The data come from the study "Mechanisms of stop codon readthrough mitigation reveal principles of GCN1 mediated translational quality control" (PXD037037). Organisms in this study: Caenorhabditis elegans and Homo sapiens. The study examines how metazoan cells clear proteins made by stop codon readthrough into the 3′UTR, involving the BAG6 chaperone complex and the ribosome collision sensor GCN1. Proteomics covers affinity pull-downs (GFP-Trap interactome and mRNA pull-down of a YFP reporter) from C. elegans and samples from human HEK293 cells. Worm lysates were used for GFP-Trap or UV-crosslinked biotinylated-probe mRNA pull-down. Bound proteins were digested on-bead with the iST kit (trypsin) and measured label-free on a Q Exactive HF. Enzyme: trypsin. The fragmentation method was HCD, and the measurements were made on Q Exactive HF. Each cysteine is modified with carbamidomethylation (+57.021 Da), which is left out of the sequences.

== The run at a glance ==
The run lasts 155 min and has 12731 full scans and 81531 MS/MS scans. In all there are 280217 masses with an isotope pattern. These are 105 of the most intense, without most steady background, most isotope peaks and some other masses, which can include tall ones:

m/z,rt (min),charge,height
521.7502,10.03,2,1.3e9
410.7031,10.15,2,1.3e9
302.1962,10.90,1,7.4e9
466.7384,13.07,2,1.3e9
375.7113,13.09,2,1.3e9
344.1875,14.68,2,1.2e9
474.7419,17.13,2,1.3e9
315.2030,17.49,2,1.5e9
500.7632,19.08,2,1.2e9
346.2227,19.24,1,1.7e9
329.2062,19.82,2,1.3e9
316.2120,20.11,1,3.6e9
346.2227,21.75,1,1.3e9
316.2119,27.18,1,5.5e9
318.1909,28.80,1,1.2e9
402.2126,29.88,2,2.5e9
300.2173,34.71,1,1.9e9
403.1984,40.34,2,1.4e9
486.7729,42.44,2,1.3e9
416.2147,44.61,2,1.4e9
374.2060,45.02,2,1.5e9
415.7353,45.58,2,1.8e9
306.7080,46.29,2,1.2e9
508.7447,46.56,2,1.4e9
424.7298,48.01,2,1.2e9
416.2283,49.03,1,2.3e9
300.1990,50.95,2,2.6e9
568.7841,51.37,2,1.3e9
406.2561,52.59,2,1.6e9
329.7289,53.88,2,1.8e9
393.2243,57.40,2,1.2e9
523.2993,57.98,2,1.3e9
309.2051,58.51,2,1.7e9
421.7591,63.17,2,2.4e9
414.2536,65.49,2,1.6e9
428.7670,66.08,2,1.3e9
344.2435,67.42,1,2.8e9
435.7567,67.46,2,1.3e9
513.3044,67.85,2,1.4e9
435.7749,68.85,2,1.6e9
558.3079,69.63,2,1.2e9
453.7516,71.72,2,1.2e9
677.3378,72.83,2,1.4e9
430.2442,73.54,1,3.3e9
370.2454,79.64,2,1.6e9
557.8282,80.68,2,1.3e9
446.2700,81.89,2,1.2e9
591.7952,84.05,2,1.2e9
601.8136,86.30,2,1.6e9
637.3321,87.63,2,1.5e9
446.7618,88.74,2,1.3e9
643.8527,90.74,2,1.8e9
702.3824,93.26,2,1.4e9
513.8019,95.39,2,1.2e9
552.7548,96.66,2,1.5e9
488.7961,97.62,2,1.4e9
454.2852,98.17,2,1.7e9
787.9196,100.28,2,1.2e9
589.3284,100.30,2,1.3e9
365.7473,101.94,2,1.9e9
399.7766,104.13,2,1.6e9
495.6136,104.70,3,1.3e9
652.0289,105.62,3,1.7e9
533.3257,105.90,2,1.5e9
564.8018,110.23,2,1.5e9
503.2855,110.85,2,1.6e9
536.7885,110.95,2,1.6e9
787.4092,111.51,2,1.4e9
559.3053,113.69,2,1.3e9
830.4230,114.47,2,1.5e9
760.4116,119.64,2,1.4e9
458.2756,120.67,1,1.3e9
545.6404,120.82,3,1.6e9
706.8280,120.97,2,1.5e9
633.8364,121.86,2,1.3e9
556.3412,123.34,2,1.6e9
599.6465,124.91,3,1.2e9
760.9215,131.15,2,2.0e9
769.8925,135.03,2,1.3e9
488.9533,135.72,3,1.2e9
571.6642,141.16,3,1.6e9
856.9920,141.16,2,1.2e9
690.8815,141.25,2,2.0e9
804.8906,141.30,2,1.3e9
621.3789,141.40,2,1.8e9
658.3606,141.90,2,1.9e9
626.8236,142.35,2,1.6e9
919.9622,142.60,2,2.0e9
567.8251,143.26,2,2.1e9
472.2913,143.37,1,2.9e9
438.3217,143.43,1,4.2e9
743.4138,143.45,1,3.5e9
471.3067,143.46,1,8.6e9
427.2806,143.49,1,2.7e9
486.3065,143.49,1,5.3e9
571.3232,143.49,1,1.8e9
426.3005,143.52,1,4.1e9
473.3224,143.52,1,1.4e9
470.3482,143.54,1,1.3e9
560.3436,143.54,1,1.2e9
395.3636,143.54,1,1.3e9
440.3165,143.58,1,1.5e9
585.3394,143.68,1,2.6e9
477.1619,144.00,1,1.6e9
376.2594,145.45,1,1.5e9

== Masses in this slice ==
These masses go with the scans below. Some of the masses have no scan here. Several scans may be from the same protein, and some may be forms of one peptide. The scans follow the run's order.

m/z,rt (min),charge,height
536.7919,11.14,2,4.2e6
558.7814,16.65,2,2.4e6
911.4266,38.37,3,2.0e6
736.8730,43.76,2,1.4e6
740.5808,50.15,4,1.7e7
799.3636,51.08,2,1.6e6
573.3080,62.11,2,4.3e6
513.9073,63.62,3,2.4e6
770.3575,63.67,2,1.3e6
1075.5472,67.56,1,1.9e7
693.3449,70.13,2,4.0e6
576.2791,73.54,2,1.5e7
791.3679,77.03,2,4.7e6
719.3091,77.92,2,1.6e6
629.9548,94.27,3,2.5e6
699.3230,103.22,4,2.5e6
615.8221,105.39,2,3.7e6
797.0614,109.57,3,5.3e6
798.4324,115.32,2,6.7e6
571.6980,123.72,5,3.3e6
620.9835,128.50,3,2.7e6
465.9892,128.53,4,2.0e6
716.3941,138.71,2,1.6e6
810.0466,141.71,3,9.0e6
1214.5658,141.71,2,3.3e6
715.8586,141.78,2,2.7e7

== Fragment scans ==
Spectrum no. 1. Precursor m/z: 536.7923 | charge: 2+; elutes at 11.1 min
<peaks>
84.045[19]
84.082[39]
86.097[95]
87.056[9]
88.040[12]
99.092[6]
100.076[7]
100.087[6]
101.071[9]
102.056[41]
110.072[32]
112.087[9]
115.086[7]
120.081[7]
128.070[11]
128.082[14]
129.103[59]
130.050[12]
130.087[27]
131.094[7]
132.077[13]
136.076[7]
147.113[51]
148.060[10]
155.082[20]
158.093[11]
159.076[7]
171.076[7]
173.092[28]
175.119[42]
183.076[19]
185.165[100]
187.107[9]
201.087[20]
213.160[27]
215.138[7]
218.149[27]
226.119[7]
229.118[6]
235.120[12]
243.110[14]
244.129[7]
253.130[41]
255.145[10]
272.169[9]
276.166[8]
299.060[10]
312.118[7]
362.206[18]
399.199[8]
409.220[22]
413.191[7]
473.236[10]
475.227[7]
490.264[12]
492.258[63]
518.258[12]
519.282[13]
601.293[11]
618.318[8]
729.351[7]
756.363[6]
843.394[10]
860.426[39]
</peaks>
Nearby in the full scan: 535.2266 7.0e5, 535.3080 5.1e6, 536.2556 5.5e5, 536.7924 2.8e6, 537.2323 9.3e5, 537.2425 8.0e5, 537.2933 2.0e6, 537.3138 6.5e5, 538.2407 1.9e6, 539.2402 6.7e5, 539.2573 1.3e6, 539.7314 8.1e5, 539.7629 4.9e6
Fragment matches: 147.113 is y1 +K; 218.149 is y2 +A; 362.206 is y4 +GS; 490.264 is y5 +Q; 618.318 is y6 +Q; 860.426 is y8 +NQ; 213.160 is b2 +LV; 129.103 is y1-18; 130.087 is y1-17; 473.236 is y5-17; 601.293 is y6-17; 729.351 is y7-17; 843.394 is y8-17; 185.165 is a2; 84.045 is Imm-Q-17; 84.082 is Imm-K-17; 86.097 is Imm-L/I; 87.056 is Imm-N; 101.071 is Imm-Q
Peptide candidates: {"LVNQQQGSAK": "confident, 99%"}
From: Pleiotropic regulator 1 (plrg-1, G5EEL2)

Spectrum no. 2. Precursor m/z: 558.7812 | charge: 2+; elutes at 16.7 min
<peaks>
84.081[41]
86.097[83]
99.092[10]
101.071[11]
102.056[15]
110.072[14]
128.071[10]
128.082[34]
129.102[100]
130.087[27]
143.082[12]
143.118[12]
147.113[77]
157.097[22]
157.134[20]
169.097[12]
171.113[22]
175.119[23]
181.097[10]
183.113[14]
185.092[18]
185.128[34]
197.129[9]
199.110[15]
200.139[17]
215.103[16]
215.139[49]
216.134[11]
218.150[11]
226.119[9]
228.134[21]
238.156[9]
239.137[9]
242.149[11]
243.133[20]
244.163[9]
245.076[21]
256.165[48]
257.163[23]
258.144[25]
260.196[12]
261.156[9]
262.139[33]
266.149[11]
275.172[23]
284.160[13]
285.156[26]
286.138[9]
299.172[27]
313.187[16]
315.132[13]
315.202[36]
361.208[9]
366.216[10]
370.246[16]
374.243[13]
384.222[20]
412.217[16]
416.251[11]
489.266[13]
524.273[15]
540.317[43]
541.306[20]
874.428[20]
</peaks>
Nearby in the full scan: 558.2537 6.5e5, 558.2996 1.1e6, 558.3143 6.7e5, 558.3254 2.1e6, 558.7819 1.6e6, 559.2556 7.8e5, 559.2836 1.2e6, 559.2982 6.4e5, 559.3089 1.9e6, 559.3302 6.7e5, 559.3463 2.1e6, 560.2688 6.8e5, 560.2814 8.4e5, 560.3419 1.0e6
Fragment matches: 147.113 is y1 +K; 218.150 is y2 +A; 315.202 is y3 +P; 416.251 is y4 +T; 874.428 is y8; 243.133 is b2 +LE; 129.102 is y1-18; 130.087 is y1-17; 200.139 is y2-18; 215.139 is a2; 84.081 is Imm-K-17; 86.097 is Imm-L/I; 101.071 is Imm-Q; 102.056 is Imm-E
Peptide candidates: {"LESNQETPAK": "confident, 99%"}
From: Arrestin C-terminal-like domain-containing protein (arrd-25, Q17624)

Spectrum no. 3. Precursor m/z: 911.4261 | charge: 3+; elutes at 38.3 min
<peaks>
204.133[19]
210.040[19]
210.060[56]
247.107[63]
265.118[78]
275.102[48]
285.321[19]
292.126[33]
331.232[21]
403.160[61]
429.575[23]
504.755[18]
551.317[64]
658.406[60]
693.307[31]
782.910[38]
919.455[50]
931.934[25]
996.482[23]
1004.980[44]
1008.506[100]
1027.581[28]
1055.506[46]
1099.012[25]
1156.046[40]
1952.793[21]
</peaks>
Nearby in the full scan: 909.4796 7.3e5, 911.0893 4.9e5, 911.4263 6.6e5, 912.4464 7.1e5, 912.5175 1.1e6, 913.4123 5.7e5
Fragment matches: 331.232 is y3 +AIK; 1008.506 is y9; 504.755 is y9^2; 782.910 is y16^2; 919.455 is y19^2 +SAD; 1004.980 is y21^2 +GN; 1055.506 is y22^2 +T; 1099.012 is y23^2 +S; 1156.046 is y24^2 +N; 996.482 is y21-17^2; 275.102 is b2-18; 403.160 is b3-18; 265.118 is a2; 292.126 is int(YQ)
Peptide candidates: {"EYQNSTGNSADGAAGATKPNEAHEAIK as its M+1 isotope": "probable, 90%"}
From: U3 small nucleolar ribonucleoprotein protein MPP10 (CELE_Y75B8A.7, Q9XW58)

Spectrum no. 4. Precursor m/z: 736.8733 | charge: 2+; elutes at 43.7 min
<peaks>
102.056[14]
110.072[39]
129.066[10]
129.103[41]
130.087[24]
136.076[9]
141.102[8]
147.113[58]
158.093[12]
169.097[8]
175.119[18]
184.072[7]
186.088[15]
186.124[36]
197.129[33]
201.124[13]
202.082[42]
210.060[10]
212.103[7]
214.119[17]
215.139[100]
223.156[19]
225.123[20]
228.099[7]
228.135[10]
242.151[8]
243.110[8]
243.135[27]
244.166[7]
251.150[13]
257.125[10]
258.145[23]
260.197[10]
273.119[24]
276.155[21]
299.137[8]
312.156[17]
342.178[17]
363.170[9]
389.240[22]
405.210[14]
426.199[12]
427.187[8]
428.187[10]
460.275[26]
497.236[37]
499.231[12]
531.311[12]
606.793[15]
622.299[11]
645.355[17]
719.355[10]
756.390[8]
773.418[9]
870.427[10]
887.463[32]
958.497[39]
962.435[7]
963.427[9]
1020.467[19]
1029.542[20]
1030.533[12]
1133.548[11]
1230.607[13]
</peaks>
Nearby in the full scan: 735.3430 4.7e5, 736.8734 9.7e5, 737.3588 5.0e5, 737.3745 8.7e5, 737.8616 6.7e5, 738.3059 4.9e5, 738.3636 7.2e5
Fragment matches: 147.113 is y1 +K; 276.155 is y2 +E; 389.240 is y3 +L; 460.275 is y4 +A; 531.311 is y5 +A; 645.355 is y6 +N; 773.418 is y7 +Q; 887.463 is y8 +N; 958.497 is y9 +A; 1029.542 is y10 +A; 1230.607 is y12 +SN; 243.135 is b2 +EL; 129.103 is y1-18; 130.087 is y1-17; 258.145 is y2-18; 756.390 is y7-17; 870.427 is y8-17; 606.793 is y12-18^2; 225.123 is b2-18; 312.156 is b3-18; 426.199 is b4-18; 427.187 is b4-17; 497.236 is b5-18; 102.056 is a1; 215.139 is a2; 158.093 is int(NA-28); 184.072 is int(SN-18); 186.088 is int(NA); 201.124 is int(LS); 202.082 is int(SN); 243.110 is int(NQ); 257.125 is int(NAA); 273.119 is int(SNA); 428.187 is int(ANQN)
Peptide candidates: {"ELSNAANQNAALEK": "confident, 99%"}
From: Transcription factor CBF/NF-Y/archaeal histone domain-containing protein (pole-4, Q9NAC5)

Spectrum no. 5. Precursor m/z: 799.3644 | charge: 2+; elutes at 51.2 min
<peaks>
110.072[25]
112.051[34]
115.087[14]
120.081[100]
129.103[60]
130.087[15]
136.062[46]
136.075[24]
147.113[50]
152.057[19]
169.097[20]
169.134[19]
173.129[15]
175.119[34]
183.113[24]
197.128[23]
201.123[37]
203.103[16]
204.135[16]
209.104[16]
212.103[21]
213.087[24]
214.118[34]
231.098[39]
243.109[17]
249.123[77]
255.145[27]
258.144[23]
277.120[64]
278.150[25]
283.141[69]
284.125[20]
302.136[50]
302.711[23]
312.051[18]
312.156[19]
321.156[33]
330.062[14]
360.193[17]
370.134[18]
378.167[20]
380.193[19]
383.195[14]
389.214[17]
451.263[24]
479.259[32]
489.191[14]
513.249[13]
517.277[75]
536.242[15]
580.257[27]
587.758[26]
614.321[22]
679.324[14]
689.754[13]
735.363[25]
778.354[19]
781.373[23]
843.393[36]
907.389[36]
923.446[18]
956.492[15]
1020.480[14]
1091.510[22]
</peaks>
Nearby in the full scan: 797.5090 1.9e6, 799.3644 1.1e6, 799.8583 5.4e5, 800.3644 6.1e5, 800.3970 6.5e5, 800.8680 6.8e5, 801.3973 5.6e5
Fragment matches: 147.113 is y1 +K; 389.214 is y3 +NQ; 536.242 is y4 +M(+15.99); 778.354 is y6 +NQ; 907.389 is y7 +E; 1020.480 is y8 +I; 1091.510 is y9 +A; 277.120 is b2 +FE; 378.167 is b3 +T; 129.103 is y1-18; 130.087 is y1-17; 258.144 is y2-17; 843.393 is y7-64; 489.191 is b4-18; 249.123 is a2; 284.125 is int(TEA-18); 302.136 is int(TEA); 120.081 is Imm-F
Peptide candidates: {"FETEAIENQM(+15.99)NQK": "confident, 99%"}
From: U3 small nucleolar ribonucleoprotein protein MPP10 (CELE_Y75B8A.7, Q9XW58)

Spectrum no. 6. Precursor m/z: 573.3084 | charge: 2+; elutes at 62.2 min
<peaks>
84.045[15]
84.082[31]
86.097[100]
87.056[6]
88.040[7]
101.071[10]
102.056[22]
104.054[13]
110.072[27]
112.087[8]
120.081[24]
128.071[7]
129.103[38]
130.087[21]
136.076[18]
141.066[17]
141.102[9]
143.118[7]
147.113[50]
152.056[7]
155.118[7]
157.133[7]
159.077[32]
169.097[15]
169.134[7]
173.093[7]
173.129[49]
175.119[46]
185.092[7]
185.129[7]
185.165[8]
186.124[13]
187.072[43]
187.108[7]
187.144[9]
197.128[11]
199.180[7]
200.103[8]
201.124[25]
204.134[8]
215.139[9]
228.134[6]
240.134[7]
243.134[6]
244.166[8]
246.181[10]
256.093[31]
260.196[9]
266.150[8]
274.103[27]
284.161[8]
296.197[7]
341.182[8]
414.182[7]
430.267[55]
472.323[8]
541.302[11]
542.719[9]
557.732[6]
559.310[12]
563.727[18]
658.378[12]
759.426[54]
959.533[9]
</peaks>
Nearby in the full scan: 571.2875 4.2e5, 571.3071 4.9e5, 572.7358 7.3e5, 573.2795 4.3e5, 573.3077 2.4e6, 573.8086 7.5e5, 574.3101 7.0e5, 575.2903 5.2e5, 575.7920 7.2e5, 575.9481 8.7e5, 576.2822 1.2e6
Fragment matches: 147.113 is y1 +K; 246.181 is y2 +V; 430.267 is y4 +PS; 559.310 is y5 +E; 658.378 is y6 +V; 759.426 is y7 +T; 959.533 is y9 +SI; 187.072 is b2 +GE; 274.103 is b3 +S; 129.103 is y1-18; 130.087 is y1-17; 541.302 is y5-18; 256.093 is b3-18; 159.077 is a2; 169.097 is int(SV-18); 173.129 is int(SI-28); 185.092 is int(PS); 187.108 is int(SV); 187.144 is int(IT-28); 197.128 is int(IT-18); 201.124 is int(SI); 215.139 is int(IT); 266.150 is int(PSV-18); 284.161 is int(PSV); 84.045 is Imm-E-18; 84.082 is Imm-K-17; 86.097 is Imm-L/I; 102.056 is Imm-E
Peptide candidates: {"GESITVEPSVK": "confident, 99%"}
From: LiPid Depleted (lpd-2, Q8IG68)

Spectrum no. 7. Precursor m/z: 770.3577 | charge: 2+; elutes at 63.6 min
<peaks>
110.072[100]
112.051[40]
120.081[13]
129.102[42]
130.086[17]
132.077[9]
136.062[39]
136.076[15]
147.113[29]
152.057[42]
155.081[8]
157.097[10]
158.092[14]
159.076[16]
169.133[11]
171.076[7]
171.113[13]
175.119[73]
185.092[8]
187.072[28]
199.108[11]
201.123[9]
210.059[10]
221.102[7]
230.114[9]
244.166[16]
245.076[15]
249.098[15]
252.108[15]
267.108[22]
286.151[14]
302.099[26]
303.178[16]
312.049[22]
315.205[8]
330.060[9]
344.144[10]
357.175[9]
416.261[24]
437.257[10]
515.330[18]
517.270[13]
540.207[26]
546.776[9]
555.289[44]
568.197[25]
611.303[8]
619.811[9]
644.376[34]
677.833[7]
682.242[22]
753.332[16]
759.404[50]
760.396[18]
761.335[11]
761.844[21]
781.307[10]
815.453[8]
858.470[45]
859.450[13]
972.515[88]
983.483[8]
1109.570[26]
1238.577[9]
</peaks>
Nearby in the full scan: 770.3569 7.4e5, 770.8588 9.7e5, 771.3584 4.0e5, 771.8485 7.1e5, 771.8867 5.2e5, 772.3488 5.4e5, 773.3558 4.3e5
Fragment matches: 175.119 is y1 +R; 303.178 is y2 +Q; 416.261 is y3 +L; 515.330 is y4 +V; 644.376 is y5 +E; 759.404 is y6 +D; 858.470 is y7 +V; 972.515 is y8 +N; 1109.570 is y9 +H; 555.289 is y9^2; 619.811 is y10^2 +E; 187.072 is b2 +DA; 302.099 is b3 +D; 568.197 is b5 +EH; 682.242 is b6 +N; 781.307 is b7 +V; 158.092 is y1-17; 286.151 is y2-17; 546.776 is y9-17^2; 611.303 is y10-17^2; 159.076 is a2; 540.207 is a5; 761.844 is prec-17^2; 245.076 is int(DE); 249.098 is int(EH-18); 252.108 is int(HN); 267.108 is int(EH); 344.144 is int(VDE); 110.072 is Imm-H
Peptide candidates: {"DADEHNVDEVLQR": "confident, 99%"}
From: Serine/threonine-protein kinase PRP4 homolog (prpf-4, Q19727)

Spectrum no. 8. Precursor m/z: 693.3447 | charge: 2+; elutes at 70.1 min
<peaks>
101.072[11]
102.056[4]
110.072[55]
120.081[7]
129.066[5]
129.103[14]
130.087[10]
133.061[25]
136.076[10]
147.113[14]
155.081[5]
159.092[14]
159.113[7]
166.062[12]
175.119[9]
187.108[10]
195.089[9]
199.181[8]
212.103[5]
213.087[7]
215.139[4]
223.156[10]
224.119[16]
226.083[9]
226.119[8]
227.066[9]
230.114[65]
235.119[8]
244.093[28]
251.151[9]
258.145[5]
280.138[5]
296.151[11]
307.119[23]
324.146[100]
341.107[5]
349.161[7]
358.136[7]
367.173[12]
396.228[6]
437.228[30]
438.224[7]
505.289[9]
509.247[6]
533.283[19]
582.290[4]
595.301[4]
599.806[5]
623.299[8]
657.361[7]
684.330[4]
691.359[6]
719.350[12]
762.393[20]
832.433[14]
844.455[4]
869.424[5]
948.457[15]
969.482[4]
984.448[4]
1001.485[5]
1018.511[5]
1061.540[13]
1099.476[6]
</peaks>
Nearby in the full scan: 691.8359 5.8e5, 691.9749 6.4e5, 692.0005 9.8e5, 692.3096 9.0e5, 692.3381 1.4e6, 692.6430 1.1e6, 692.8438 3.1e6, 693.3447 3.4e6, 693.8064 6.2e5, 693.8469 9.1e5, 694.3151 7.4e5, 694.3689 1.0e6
Fragment matches: 175.119 is y1 +R; 719.350 is y5; 832.433 is y6 +I; 1018.511 is y8 +AD; 230.114 is b3 +SAA; 367.173 is b4 +H; 1001.485 is y8-17; 212.103 is b3-18; 349.161 is b4-18; 684.330 is prec-17^2; 280.138 is int(AAH); 110.072 is Imm-H; 120.081 is Imm-F; 136.076 is Imm-Y
Peptide candidates: {"SAAHADISFYFR as its M+1 isotope": "possible, 45%"}
From: Laminin-like protein epi-1 (epi-1, Q21313), if the peptide is right

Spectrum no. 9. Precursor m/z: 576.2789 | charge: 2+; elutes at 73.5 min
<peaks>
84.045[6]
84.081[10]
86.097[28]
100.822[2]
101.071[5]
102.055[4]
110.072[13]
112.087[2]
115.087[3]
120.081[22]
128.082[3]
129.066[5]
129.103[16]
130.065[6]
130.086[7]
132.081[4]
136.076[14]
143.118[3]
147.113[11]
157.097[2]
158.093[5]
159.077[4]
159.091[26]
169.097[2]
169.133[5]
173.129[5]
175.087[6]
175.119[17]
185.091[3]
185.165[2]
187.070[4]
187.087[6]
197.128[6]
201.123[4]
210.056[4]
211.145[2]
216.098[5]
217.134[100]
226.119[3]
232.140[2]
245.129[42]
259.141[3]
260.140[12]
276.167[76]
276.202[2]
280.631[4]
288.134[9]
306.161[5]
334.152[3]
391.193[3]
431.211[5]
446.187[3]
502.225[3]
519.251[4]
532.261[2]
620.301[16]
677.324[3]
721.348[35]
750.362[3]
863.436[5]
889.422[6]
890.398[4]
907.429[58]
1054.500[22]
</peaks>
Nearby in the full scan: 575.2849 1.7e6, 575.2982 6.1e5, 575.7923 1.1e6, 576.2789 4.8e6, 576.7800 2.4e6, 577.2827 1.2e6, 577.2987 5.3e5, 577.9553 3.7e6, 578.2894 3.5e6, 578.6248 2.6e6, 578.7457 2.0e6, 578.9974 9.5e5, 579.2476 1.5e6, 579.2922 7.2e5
Fragment matches: 175.119 is y1 +R; 276.167 is y2 +T; 391.193 is y3 +D; 519.251 is y4 +Q; 620.301 is y5 +T; 721.348 is y6 +T; 907.429 is y7 +W; 1054.500 is y8 +F; 245.129 is b2 +PF; 431.211 is b3 +W; 532.261 is b4 +T; 158.093 is y1-17; 259.141 is y2-17; 502.225 is y4-17; 889.422 is y7-18; 890.398 is y7-17; 217.134 is a2; 260.140 is int(WT-28); 288.134 is int(WT); 446.187 is int(TTQD); 84.045 is Imm-Q-17; 101.071 is Imm-Q; 112.087 is Imm-R-17; 120.081 is Imm-F; 159.091 is Imm-W
Peptide candidates: {"PFWTTQDTR": "confident, 99%"}
From: TspO/MBR family protein (tspo-1, C7FZU5)

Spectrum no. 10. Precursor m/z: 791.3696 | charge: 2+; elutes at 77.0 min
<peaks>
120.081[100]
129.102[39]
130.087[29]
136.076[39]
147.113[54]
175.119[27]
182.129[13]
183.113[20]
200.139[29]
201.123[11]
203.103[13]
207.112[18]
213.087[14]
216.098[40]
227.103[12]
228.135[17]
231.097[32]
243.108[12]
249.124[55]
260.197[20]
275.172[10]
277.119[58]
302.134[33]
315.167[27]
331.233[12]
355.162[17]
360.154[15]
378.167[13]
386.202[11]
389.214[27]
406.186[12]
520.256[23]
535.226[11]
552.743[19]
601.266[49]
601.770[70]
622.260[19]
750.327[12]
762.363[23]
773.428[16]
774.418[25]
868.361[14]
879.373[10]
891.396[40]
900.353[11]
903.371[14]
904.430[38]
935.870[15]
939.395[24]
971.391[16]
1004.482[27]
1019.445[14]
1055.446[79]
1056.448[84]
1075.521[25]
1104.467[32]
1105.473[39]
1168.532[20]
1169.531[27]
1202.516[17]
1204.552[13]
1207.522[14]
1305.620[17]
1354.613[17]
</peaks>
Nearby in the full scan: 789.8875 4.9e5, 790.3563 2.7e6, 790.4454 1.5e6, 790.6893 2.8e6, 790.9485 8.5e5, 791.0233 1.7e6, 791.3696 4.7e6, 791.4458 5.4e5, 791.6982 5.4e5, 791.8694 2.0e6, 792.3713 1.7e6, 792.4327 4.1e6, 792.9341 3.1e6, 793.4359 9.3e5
Against scan 5, the neutral mass is about 15.99 Da lighter. Recurring here: that scan's b2, b3, y1 and y3. Moved by the same mass: that scan's y4 to 520.256, y6 to 762.363, y7 to 891.396, y8 to 1004.482, y9 to 1075.521.
Fragment matches: 147.113 is y1 +K; 275.172 is y2 +Q; 389.214 is y3 +N; 520.256 is y4 +M; 762.363 is y6 +NQ; 891.396 is y7 +E; 1004.482 is y8 +I; 1075.521 is y9 +A; 1305.620 is y11 +TE; 277.119 is b2 +FE; 378.167 is b3 +T; 129.102 is y1-18; 130.087 is y1-17; 360.154 is b3-18; 249.124 is a2; 302.134 is int(TEA); 120.081 is Imm-F
Peptide candidates: {"FETEAIENQMNQK": "confident, 99%"}
From: U3 small nucleolar ribonucleoprotein protein MPP10 (CELE_Y75B8A.7, Q9XW58)
Looks chimeric with: AYTGREFDDLPPEQQSEACR (3+), giving 175.119 is y1; 406.186 is y3; 535.226 is y4; 622.260 is y5; 1055.446 is b9; 1168.532 is b10

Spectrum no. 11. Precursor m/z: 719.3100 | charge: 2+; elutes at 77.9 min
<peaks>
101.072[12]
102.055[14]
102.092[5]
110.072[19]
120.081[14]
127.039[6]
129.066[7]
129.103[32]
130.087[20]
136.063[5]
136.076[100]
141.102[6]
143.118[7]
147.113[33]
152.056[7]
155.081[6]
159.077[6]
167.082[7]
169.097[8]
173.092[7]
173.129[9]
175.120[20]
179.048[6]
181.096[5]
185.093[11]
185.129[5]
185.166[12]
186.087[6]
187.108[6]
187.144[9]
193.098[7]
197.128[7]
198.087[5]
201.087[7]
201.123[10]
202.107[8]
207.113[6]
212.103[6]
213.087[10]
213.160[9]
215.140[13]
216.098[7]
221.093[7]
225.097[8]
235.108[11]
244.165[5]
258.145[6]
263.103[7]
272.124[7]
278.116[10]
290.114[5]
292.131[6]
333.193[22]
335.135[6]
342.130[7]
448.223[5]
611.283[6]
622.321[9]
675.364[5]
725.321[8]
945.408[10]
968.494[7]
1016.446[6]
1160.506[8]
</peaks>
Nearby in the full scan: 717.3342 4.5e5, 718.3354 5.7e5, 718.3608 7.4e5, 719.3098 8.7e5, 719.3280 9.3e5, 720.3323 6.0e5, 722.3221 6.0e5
Fragment matches: 147.113 is y1 +K; 333.193 is y2 +W; 448.223 is y3 +D; 611.283 is y4 +Y; 725.321 is y5 +N; 945.408 is y7 +GY; 1016.446 is y8 +A; 1160.506 is y10 +GS; 278.116 is b3 +GGY; 335.135 is b4 +G; 129.103 is y1-18; 130.087 is y1-17; 198.087 is int(GSA-18); 216.098 is int(GSA); 292.131 is int(AGY); 136.076 is Imm-Y
Peptide candidates: {"GGYGSAGYNYDWK": "confident, 99%"}
From: phenylalanine--tRNA ligase (fars-1, Q9GYS8)

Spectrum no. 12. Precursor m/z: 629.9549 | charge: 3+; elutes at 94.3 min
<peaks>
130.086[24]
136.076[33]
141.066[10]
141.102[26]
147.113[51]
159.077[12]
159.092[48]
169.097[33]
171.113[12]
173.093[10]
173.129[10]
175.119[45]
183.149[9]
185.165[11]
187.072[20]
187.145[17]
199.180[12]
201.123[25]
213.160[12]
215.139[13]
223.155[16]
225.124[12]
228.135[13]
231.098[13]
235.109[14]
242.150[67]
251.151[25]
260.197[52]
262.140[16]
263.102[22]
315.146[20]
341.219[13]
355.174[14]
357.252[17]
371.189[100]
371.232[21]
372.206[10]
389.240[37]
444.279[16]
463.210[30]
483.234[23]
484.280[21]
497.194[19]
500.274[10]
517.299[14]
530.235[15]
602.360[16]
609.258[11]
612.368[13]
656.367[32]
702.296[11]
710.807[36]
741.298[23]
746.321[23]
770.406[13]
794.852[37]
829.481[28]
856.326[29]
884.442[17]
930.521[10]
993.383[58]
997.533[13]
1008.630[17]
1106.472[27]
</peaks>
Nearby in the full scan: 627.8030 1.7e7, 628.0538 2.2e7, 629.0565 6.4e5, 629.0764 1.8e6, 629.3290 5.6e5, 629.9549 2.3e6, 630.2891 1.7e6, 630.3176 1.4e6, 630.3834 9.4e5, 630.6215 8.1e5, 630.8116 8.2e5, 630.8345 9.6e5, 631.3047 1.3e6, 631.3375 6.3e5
Fragment matches: 175.119 is y1 +R; 463.210 is y3 +QC; 741.298 is y5 +YD; 856.326 is y6 +D; 993.383 is y7 +H; 497.194 is y7^2; 1106.472 is y8 +I; 710.807 is y10^2 +WQ; 746.321 is y11^2 +A; 794.852 is y12^2 +P; 530.235 is y12^3; 187.072 is b2 +AD; 609.258 is y9-17^2; 702.296 is y10-17^2; 159.077 is a2; 355.174 is int(PAW); 483.234 is int(PAWQ); 136.076 is Imm-Y; 159.092 is Imm-W
Peptide candidates: {"ADIPAWQIHDYDQCR": "confident, 99%"}
From: Ribosomal protein L13 (mrpl-13, Q95QL2)
Looks chimeric with: FDLNNPDSPIK (2+), giving 147.113 is y1; 260.197 is y2; 263.102 is b2; 357.252 is y3; 444.279 is y4; 656.367 is y6; 770.406 is y7; 884.442 is y8; 997.533 is y9

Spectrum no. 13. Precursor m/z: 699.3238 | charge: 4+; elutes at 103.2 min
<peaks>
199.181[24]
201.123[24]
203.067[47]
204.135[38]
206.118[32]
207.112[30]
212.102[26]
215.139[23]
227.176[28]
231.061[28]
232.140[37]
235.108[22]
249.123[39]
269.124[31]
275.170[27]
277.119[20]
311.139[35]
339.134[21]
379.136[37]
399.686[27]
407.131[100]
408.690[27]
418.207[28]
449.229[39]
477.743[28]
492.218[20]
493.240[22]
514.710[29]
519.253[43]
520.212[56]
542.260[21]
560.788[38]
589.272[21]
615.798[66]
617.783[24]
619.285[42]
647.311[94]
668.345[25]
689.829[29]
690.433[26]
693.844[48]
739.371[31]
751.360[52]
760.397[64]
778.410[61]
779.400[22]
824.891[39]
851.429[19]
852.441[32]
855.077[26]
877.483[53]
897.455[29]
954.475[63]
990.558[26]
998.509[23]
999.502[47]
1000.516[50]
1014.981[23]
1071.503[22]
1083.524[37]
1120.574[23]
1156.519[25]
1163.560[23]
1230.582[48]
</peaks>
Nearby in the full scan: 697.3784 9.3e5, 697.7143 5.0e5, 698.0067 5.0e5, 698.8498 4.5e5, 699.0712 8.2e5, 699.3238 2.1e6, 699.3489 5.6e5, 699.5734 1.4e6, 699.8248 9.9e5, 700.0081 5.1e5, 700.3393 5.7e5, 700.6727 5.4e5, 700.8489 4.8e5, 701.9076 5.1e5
Fragment matches: 232.140 is y2 +GR; 418.207 is y4 +GE; 519.253 is y5 +T; 647.311 is y6 +Q; 760.397 is y7 +I; 897.455 is y8 +H; 449.229 is y8^2; 954.475 is y9 +G; 477.743 is y9^2; 1083.524 is y10 +E; 542.260 is y10^2; 1230.582 is y11 +F; 615.798 is y11^2; 693.844 is y13^2 +GV; 751.360 is y14^2 +D; 824.891 is y15^2 +F; 1014.981 is y19^2; 855.077 is y24^3; 231.061 is b2 +DD; 514.710 is b10-18^2; 203.067 is a2
Peptide candidates: {"DDPNSHVHGSVFDGVFEGHIQTGEGR as its M+1 isotope": "confident, 99%"}
From: Disintegrin and metalloproteinase domain-containing protein 10 homolog (sup-17, G5EFD9)

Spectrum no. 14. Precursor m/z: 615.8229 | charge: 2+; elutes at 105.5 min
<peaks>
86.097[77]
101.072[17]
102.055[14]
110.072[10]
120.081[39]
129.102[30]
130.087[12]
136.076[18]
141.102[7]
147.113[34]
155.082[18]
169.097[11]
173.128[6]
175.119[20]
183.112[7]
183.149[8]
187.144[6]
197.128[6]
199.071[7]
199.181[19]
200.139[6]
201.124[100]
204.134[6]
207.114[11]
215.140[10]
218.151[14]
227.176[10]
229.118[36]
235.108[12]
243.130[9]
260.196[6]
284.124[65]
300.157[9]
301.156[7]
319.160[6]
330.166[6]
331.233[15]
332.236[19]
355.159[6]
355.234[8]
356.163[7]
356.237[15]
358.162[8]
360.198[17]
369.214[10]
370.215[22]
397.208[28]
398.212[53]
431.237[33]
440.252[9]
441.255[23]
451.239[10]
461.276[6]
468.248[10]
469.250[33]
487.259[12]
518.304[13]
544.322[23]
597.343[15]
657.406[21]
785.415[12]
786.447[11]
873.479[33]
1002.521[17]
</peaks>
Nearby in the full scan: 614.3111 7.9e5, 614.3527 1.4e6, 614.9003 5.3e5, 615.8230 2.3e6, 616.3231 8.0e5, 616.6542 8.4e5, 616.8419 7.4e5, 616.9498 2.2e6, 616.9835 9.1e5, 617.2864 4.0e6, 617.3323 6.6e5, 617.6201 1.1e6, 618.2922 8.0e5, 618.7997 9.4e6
Fragment matches: 175.119 is y1 +R; 360.198 is y3 +GQ; 431.237 is y4 +A; 544.322 is y5 +I; 657.406 is y6 +L; 786.447 is y7 +E; 873.479 is y8 +S; 1002.521 is y9 +E; 229.118 is b2 +DL; 358.162 is b3 +E; 201.124 is a2; 330.166 is a3; 355.234 is int(LIAG); 86.097 is Imm-L/I; 101.072 is Imm-Q; 102.055 is Imm-E
Peptide candidates: {"DLESELIAGQR": "confident, 99%"}
From: Serine/threonine-protein kinase PRP4 homolog (prpf-4, Q19727)

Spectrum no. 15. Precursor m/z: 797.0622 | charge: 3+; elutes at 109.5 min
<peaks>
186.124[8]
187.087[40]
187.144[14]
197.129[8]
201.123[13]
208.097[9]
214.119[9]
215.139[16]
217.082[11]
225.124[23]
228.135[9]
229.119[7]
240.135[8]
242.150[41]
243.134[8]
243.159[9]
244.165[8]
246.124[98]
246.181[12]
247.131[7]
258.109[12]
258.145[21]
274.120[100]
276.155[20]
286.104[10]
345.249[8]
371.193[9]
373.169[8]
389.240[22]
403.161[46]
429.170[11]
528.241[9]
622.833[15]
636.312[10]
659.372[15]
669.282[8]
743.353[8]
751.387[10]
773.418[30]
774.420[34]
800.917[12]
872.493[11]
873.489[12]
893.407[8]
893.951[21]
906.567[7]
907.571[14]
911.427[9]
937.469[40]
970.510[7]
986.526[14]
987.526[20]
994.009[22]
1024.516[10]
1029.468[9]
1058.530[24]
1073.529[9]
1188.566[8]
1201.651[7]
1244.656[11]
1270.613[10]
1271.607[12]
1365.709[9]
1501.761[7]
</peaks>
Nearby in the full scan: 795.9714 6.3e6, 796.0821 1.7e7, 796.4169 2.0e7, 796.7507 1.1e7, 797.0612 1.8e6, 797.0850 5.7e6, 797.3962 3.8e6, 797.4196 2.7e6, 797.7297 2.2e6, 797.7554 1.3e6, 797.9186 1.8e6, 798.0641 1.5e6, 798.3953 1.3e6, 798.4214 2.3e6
Fragment matches: 276.155 is y2 +EK; 389.240 is y3 +L; 1244.656 is y10; 622.833 is y10^2; 1501.761 is y13 +AAD; 751.387 is y13^2; 800.917 is y14^2 +V; 893.951 is y16^2 +GE; 937.469 is y17^2 +S; 994.009 is y18^2 +L; 1058.530 is y19^2 +E; 274.120 is b2 +SW; 403.161 is b3 +E; 258.145 is y2-18; 246.124 is a2; 187.144 is int(TL-28); 197.129 is int(TL-18); 201.123 is int(LS); 215.139 is int(TL); 225.124 is int(EL-18); 229.119 is int(EV); 243.134 is int(EL); 258.109 is int(AAD); 373.169 is int(SGEV)
Peptide candidates: {"SWELSGEVAADQRDQNTLLEK": "probable, 90%"}
From: U3 small nucleolar ribonucleoprotein protein MPP10 (CELE_Y75B8A.7, Q9XW58)
Looks chimeric with: LQESEVHSIYTLNVNGQEVVK (3+), giving 242.150 is b2; 246.181 is y2; 345.249 is y3; 371.193 is b3; 659.372 is y6; 773.418 is y7; 986.526 is y9

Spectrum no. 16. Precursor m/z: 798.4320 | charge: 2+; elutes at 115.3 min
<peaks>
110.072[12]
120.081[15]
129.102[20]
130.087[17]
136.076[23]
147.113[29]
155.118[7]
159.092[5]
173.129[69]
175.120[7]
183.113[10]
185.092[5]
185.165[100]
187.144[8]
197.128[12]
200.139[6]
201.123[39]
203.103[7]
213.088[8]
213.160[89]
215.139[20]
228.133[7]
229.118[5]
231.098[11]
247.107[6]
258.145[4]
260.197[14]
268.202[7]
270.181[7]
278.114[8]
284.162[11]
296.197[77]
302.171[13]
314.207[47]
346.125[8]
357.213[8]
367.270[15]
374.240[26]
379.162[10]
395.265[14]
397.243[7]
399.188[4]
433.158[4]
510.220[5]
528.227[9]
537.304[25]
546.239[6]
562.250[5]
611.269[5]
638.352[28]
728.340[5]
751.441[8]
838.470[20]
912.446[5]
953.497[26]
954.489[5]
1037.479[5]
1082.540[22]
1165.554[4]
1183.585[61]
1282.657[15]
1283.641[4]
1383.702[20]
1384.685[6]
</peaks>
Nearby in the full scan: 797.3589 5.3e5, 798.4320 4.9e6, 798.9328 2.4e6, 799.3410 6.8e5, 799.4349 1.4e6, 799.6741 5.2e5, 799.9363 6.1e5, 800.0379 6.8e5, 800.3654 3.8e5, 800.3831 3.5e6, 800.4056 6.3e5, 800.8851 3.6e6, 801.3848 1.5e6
Fragment matches: 147.113 is y1 +K; 260.197 is y2 +I; 374.240 is y3 +N; 537.304 is y4 +Y; 638.352 is y5 +T; 751.441 is y6 +L; 838.470 is y7 +S; 953.497 is y8 +D; 1082.540 is y9 +E; 1183.585 is y10 +T; 1282.657 is y11 +V; 1383.702 is y12 +T; 213.160 is b2 +VL; 314.207 is b3 +T; 129.102 is y1-18; 130.087 is y1-17; 357.213 is y3-17; 296.197 is b3-18; 395.265 is b4-18; 185.165 is a2; 173.129 is int(TV-28); 183.113 is int(TV-18); 187.144 is int(LT-28); 197.128 is int(LT-18); 200.139 is int(NI-28); 201.123 is int(TV); 203.103 is int(TE-28); 213.088 is int(TE-18); 215.139 is int(LT); 228.133 is int(NI); 231.098 is int(TE); 278.114 is int(YN); 284.162 is int(TVT-18); 302.171 is int(TVT); 346.125 is int(TED); 379.162 is int(TYN); 433.158 is int(TEDS); 136.076 is Imm-Y
Peptide candidates: {"VLTVTEDSLTYNIK": "confident, 99%"}
From: Transmembrane protein (CELE_F13D12.5, Q19393)

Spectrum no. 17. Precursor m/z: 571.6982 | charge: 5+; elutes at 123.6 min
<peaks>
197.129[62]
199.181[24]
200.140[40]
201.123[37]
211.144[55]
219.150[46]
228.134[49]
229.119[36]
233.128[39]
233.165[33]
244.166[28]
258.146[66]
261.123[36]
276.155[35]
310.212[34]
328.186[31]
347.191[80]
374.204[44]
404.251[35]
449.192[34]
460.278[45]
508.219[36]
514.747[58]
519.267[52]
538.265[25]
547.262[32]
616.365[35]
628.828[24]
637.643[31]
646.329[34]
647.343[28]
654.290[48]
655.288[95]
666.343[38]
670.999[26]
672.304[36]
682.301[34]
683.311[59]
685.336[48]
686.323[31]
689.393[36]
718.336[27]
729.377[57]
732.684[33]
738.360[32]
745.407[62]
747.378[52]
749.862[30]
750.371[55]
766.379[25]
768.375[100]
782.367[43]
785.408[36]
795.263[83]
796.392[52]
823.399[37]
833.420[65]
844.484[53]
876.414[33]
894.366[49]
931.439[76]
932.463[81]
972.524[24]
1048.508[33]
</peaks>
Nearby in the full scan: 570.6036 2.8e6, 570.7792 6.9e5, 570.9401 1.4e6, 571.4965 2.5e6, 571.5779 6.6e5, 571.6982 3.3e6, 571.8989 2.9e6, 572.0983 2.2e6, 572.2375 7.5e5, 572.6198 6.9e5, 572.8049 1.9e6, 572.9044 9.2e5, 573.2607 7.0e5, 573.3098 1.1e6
Fragment matches: 276.155 is y2 +EK; 347.191 is y3 +A; 460.278 is y4 +I; 616.365 is y6 +GV; 745.407 is y7 +E; 844.484 is y8 +V; 972.524 is y9 +Q; 628.828 is y11^2 +FH; 785.408 is y14^2 +LAE; 646.329 is b5; 747.378 is b6 +T; 258.146 is y2-18; 932.463 is b16-18^2; 219.150 is a2; 547.262 is int(FRNE)
Peptide candidates: {"VFRNETLDATHLAEFHQVEGVIAEK as its M+1 isotope": "probable, 90%"}
From: phenylalanine--tRNA ligase (fars-1, Q9GYS8)

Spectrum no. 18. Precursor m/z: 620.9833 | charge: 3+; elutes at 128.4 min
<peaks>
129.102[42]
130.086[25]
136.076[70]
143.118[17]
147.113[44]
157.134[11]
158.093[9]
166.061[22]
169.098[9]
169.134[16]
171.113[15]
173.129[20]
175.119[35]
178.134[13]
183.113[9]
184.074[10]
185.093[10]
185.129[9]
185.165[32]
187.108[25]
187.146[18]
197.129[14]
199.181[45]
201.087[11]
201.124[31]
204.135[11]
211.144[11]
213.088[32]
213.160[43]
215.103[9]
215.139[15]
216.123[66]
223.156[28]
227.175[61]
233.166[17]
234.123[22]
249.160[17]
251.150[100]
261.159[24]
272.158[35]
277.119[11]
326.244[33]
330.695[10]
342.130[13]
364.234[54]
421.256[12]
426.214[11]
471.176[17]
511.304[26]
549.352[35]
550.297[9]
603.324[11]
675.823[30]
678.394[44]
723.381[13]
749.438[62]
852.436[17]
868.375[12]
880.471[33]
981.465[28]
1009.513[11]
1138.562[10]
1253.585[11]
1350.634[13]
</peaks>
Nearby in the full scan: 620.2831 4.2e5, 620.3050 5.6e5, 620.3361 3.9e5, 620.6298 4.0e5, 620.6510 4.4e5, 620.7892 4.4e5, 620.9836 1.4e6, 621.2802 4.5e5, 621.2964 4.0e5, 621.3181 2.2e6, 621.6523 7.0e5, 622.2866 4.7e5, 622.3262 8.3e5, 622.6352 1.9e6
Fragment matches: 147.113 is y1 +K; 549.352 is y4 +FVR; 678.394 is y5 +E; 749.438 is y6 +A; 880.471 is y7 +M; 1009.513 is y8 +E; 1138.562 is y9 +E; 1253.585 is y10 +D; 1350.634 is y11 +P; 675.823 is y11^2; 251.150 is b2 +LH; 364.234 is b3 +L; 511.304 is b4 +F; 723.381 is b6 +PD; 852.436 is b7 +E; 981.465 is b8 +E; 129.102 is y1-18; 130.086 is y1-17; 330.695 is y5-18^2; 223.156 is a2; 342.130 is int(PDE); 471.176 is int(PDEE)
Peptide candidates: {"LHLFPDEEMAEFVRK": "confident, 99%"}
From: Ribosomal protein L13 (mrpl-13, Q95QL2)

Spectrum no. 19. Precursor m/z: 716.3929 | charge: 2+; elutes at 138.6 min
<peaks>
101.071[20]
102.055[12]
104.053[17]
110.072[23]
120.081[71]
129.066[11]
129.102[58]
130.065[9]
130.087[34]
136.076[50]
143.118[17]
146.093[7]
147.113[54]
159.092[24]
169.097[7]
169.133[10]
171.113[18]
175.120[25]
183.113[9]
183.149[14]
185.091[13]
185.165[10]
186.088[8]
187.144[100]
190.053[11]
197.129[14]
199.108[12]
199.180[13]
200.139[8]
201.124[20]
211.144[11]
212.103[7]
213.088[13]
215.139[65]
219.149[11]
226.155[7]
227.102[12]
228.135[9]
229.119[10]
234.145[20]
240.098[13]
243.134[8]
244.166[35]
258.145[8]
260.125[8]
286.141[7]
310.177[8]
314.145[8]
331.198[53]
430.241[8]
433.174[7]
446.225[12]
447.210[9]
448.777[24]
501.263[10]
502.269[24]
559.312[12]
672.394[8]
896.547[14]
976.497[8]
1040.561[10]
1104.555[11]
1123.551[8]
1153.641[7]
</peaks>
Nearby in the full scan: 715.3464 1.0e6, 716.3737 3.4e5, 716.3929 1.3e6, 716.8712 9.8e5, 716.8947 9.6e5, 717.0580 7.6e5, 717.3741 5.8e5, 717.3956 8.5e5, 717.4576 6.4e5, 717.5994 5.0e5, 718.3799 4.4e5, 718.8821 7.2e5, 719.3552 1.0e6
Fragment matches: 147.113 is y1 +K; 234.145 is y2 +S; 331.198 is y3 +P; 446.225 is y4 +D; 559.312 is y5 +L; 672.394 is y6 +I; 1104.555 is y10; 215.139 is b2 +TL; 129.102 is y1-18; 130.087 is y1-17; 1040.561 is y10-64; 1153.641 is y11-64; 197.129 is b2-18; 187.144 is a2; 286.141 is int(LDG); 433.174 is int(LDGM(+15.99)); 104.053 is Imm-M
Peptide candidates: {"TLLDGM(+15.99)LILDPSK": "confident, 99%"}
From: Serine/threonine-protein kinase PRP4 homolog (prpf-4, Q19727)

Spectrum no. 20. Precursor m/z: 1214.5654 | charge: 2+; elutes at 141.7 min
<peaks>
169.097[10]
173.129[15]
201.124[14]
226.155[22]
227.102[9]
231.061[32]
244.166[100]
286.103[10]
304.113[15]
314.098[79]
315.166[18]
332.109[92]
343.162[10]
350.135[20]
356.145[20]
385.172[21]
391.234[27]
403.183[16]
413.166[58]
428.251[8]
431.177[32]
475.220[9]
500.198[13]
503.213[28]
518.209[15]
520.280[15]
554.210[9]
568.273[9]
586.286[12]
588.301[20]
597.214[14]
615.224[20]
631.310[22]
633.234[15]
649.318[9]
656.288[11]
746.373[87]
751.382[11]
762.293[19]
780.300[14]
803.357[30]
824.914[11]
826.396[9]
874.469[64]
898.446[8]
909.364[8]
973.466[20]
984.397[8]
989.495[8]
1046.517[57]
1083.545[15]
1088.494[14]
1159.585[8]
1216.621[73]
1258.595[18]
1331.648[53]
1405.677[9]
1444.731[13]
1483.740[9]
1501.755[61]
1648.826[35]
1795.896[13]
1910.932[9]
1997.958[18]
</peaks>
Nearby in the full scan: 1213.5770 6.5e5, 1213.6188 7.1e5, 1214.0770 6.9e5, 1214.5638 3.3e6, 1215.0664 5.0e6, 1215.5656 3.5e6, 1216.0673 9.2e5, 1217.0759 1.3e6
Fragment matches: 244.166 is y2 +PK; 391.234 is y3 +F; 520.280 is y4 +E; 649.318 is y5 +E; 746.373 is y6 +P; 874.469 is y7 +K; 989.495 is y8 +D; 1046.517 is y9 +G; 1216.621 is y11 +GI; 1331.648 is y12 +D; 1444.731 is y13 +I; 1501.755 is y14 +G; 751.382 is y14^2; 1648.826 is y15 +F; 824.914 is y15^2; 1795.896 is y16 +F; 898.446 is y16^2; 1910.932 is y17 +D; 1997.958 is y18 +S; 231.061 is b2 +DD; 332.109 is b3 +T; 431.177 is b4 +V; 518.209 is b5 +S; 633.234 is b6 +D; 780.300 is b7 +F; 984.397 is b9 +FG; 226.155 is y2-18; 631.310 is y5-18; 1483.740 is y14-18; 314.098 is b3-18; 413.166 is b4-18; 500.198 is b5-18; 615.224 is b6-18; 762.293 is b7-18; 909.364 is b8-18; 304.113 is a3; 403.183 is a4; 173.129 is int(TV-28); 201.124 is int(TV); 227.102 is int(PE); 343.162 is int(GIDG); 350.135 is int(SDF); 356.145 is int(PEE); 503.213 is int(PEEF)
Peptide candidates: {"DDTVSDFFGIDGIGDKPEEFPK": "confident, 99%"}
From: Nucleoside hydrolase (Y43F8C.13, Q9XWN7)

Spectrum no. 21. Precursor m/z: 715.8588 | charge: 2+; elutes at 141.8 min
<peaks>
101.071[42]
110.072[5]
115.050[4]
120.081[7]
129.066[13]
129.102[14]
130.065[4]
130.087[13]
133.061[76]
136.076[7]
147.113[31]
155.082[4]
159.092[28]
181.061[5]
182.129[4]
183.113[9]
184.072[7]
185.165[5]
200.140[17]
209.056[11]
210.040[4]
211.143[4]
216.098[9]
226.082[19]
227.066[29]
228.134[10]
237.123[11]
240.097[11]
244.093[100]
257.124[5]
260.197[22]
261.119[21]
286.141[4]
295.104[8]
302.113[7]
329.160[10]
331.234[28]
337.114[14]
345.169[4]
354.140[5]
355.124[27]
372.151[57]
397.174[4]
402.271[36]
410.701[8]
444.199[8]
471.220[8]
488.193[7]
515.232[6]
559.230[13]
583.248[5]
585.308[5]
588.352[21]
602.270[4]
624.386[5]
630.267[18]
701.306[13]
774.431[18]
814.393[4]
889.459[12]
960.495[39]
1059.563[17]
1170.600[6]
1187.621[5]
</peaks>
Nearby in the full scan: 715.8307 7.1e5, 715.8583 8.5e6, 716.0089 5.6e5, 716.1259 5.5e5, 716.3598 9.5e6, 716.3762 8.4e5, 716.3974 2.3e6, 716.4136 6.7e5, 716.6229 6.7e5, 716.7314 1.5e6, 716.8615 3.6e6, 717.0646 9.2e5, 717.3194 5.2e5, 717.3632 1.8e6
Fragment matches: 147.113 is y1 +K; 260.197 is y2 +L; 331.234 is y3 +A; 402.271 is y4 +A; 588.352 is y5 +W; 774.431 is y6 +W; 889.459 is y7 +D; 960.495 is y8 +A; 1059.563 is y9 +V; 1187.621 is y10 +Q; 244.093 is b2 +DQ; 372.151 is b3 +Q; 471.220 is b4 +V; 129.102 is y1-18; 130.087 is y1-17; 1170.600 is y10-17; 585.308 is y10-18^2; 226.082 is b2-18; 227.066 is b2-17; 354.140 is b3-18; 355.124 is b3-17; 216.098 is a2; 200.140 is int(QV-28); 228.134 is int(QV); 257.124 is int(QQ); 286.141 is int(VAD); 302.113 is int(DW); 329.160 is int(WAA); 488.193 is int(DWW); 559.230 is int(ADWW); 101.071 is Imm-Q; 159.092 is Imm-W
Peptide candidates: {"DQQVADWWAALK": "confident, 99%"}
From: TspO/MBR family protein (tspo-1, C7FZU5)

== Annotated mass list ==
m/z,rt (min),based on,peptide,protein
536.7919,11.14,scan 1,LVNQQQGSAK,plrg-1
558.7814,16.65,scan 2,LESNQETPAK,arrd-25
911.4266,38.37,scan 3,EYQNSTGNSADGAAGATKPNEAHEAIK as its M+1 isotope,U3 small nucleolar ribonucleoprotein protein MPP10 (Q9XW58)
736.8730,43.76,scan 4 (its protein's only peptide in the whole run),ELSNAANQNAALEK,pole-4 (rests on one peptide)
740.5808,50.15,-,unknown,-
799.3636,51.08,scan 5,FETEAIENQM(+15.99)NQK,U3 small nucleolar ribonucleoprotein protein MPP10 (Q9XW58)
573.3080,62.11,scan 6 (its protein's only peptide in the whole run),GESITVEPSVK,lpd-2 (rests on one peptide)
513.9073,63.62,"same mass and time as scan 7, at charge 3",DADEHNVDEVLQR,prpf-4
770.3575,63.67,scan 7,DADEHNVDEVLQR,prpf-4
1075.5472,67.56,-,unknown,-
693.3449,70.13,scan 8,SAAHADISFYFR as its M+1 isotope (only a guess),"epi-1, if the peptide is right"
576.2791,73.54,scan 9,PFWTTQDTR,tspo-1
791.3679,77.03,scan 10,FETEAIENQMNQK,U3 small nucleolar ribonucleoprotein protein MPP10 (Q9XW58)
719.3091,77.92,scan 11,GGYGSAGYNYDWK,fars-1
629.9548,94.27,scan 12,ADIPAWQIHDYDQCR,mrpl-13
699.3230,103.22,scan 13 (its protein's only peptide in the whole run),DDPNSHVHGSVFDGVFEGHIQTGEGR as its M+1 isotope,sup-17 (rests on one peptide)
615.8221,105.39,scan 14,DLESELIAGQR,prpf-4
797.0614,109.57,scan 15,SWELSGEVAADQRDQNTLLEK,U3 small nucleolar ribonucleoprotein protein MPP10 (Q9XW58)
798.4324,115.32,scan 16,VLTVTEDSLTYNIK,Transmembrane protein (Q19393)
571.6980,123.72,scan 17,VFRNETLDATHLAEFHQVEGVIAEK as its M+1 isotope,fars-1
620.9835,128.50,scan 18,LHLFPDEEMAEFVRK,mrpl-13
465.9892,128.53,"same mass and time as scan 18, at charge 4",LHLFPDEEMAEFVRK,mrpl-13
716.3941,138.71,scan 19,TLLDGM(+15.99)LILDPSK,prpf-4
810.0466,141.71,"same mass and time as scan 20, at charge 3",DDTVSDFFGIDGIGDKPEEFPK,Y43F8C.13
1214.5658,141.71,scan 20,DDTVSDFFGIDGIGDKPEEFPK,Y43F8C.13
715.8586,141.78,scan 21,DQQVADWWAALK,tspo-1

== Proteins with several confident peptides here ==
- Scans 3, 5, 10 and 15: 3 peptides of U3 small nucleolar ribonucleoprotein protein MPP10 (CELE_Y75B8A.7, Q9XW58). These scans cover residues 359-379, 430-442 and 452-478 of its 648 residues.
- Scans 7, 14 and 19: 3 peptides of Serine/threonine-protein kinase PRP4 homolog (prpf-4, Q19727). These scans cover residues 343-355, 721-731 and 745-757 of its 775 residues.
- Scans 9 and 21: 2 peptides of TspO/MBR family protein (tspo-1, C7FZU5). These scans cover residues 43-51 and 74-85 of its 212 residues.
- Scans 11 and 17: 2 peptides of phenylalanine--tRNA ligase (fars-1, Q9GYS8). These scans cover residues 359-371 and 411-435 of its 552 residues.
- Scans 12 and 18: 2 peptides of Ribosomal protein L13 (mrpl-13, Q95QL2). These scans cover residues 93-107 and 130-144 of its 205 residues.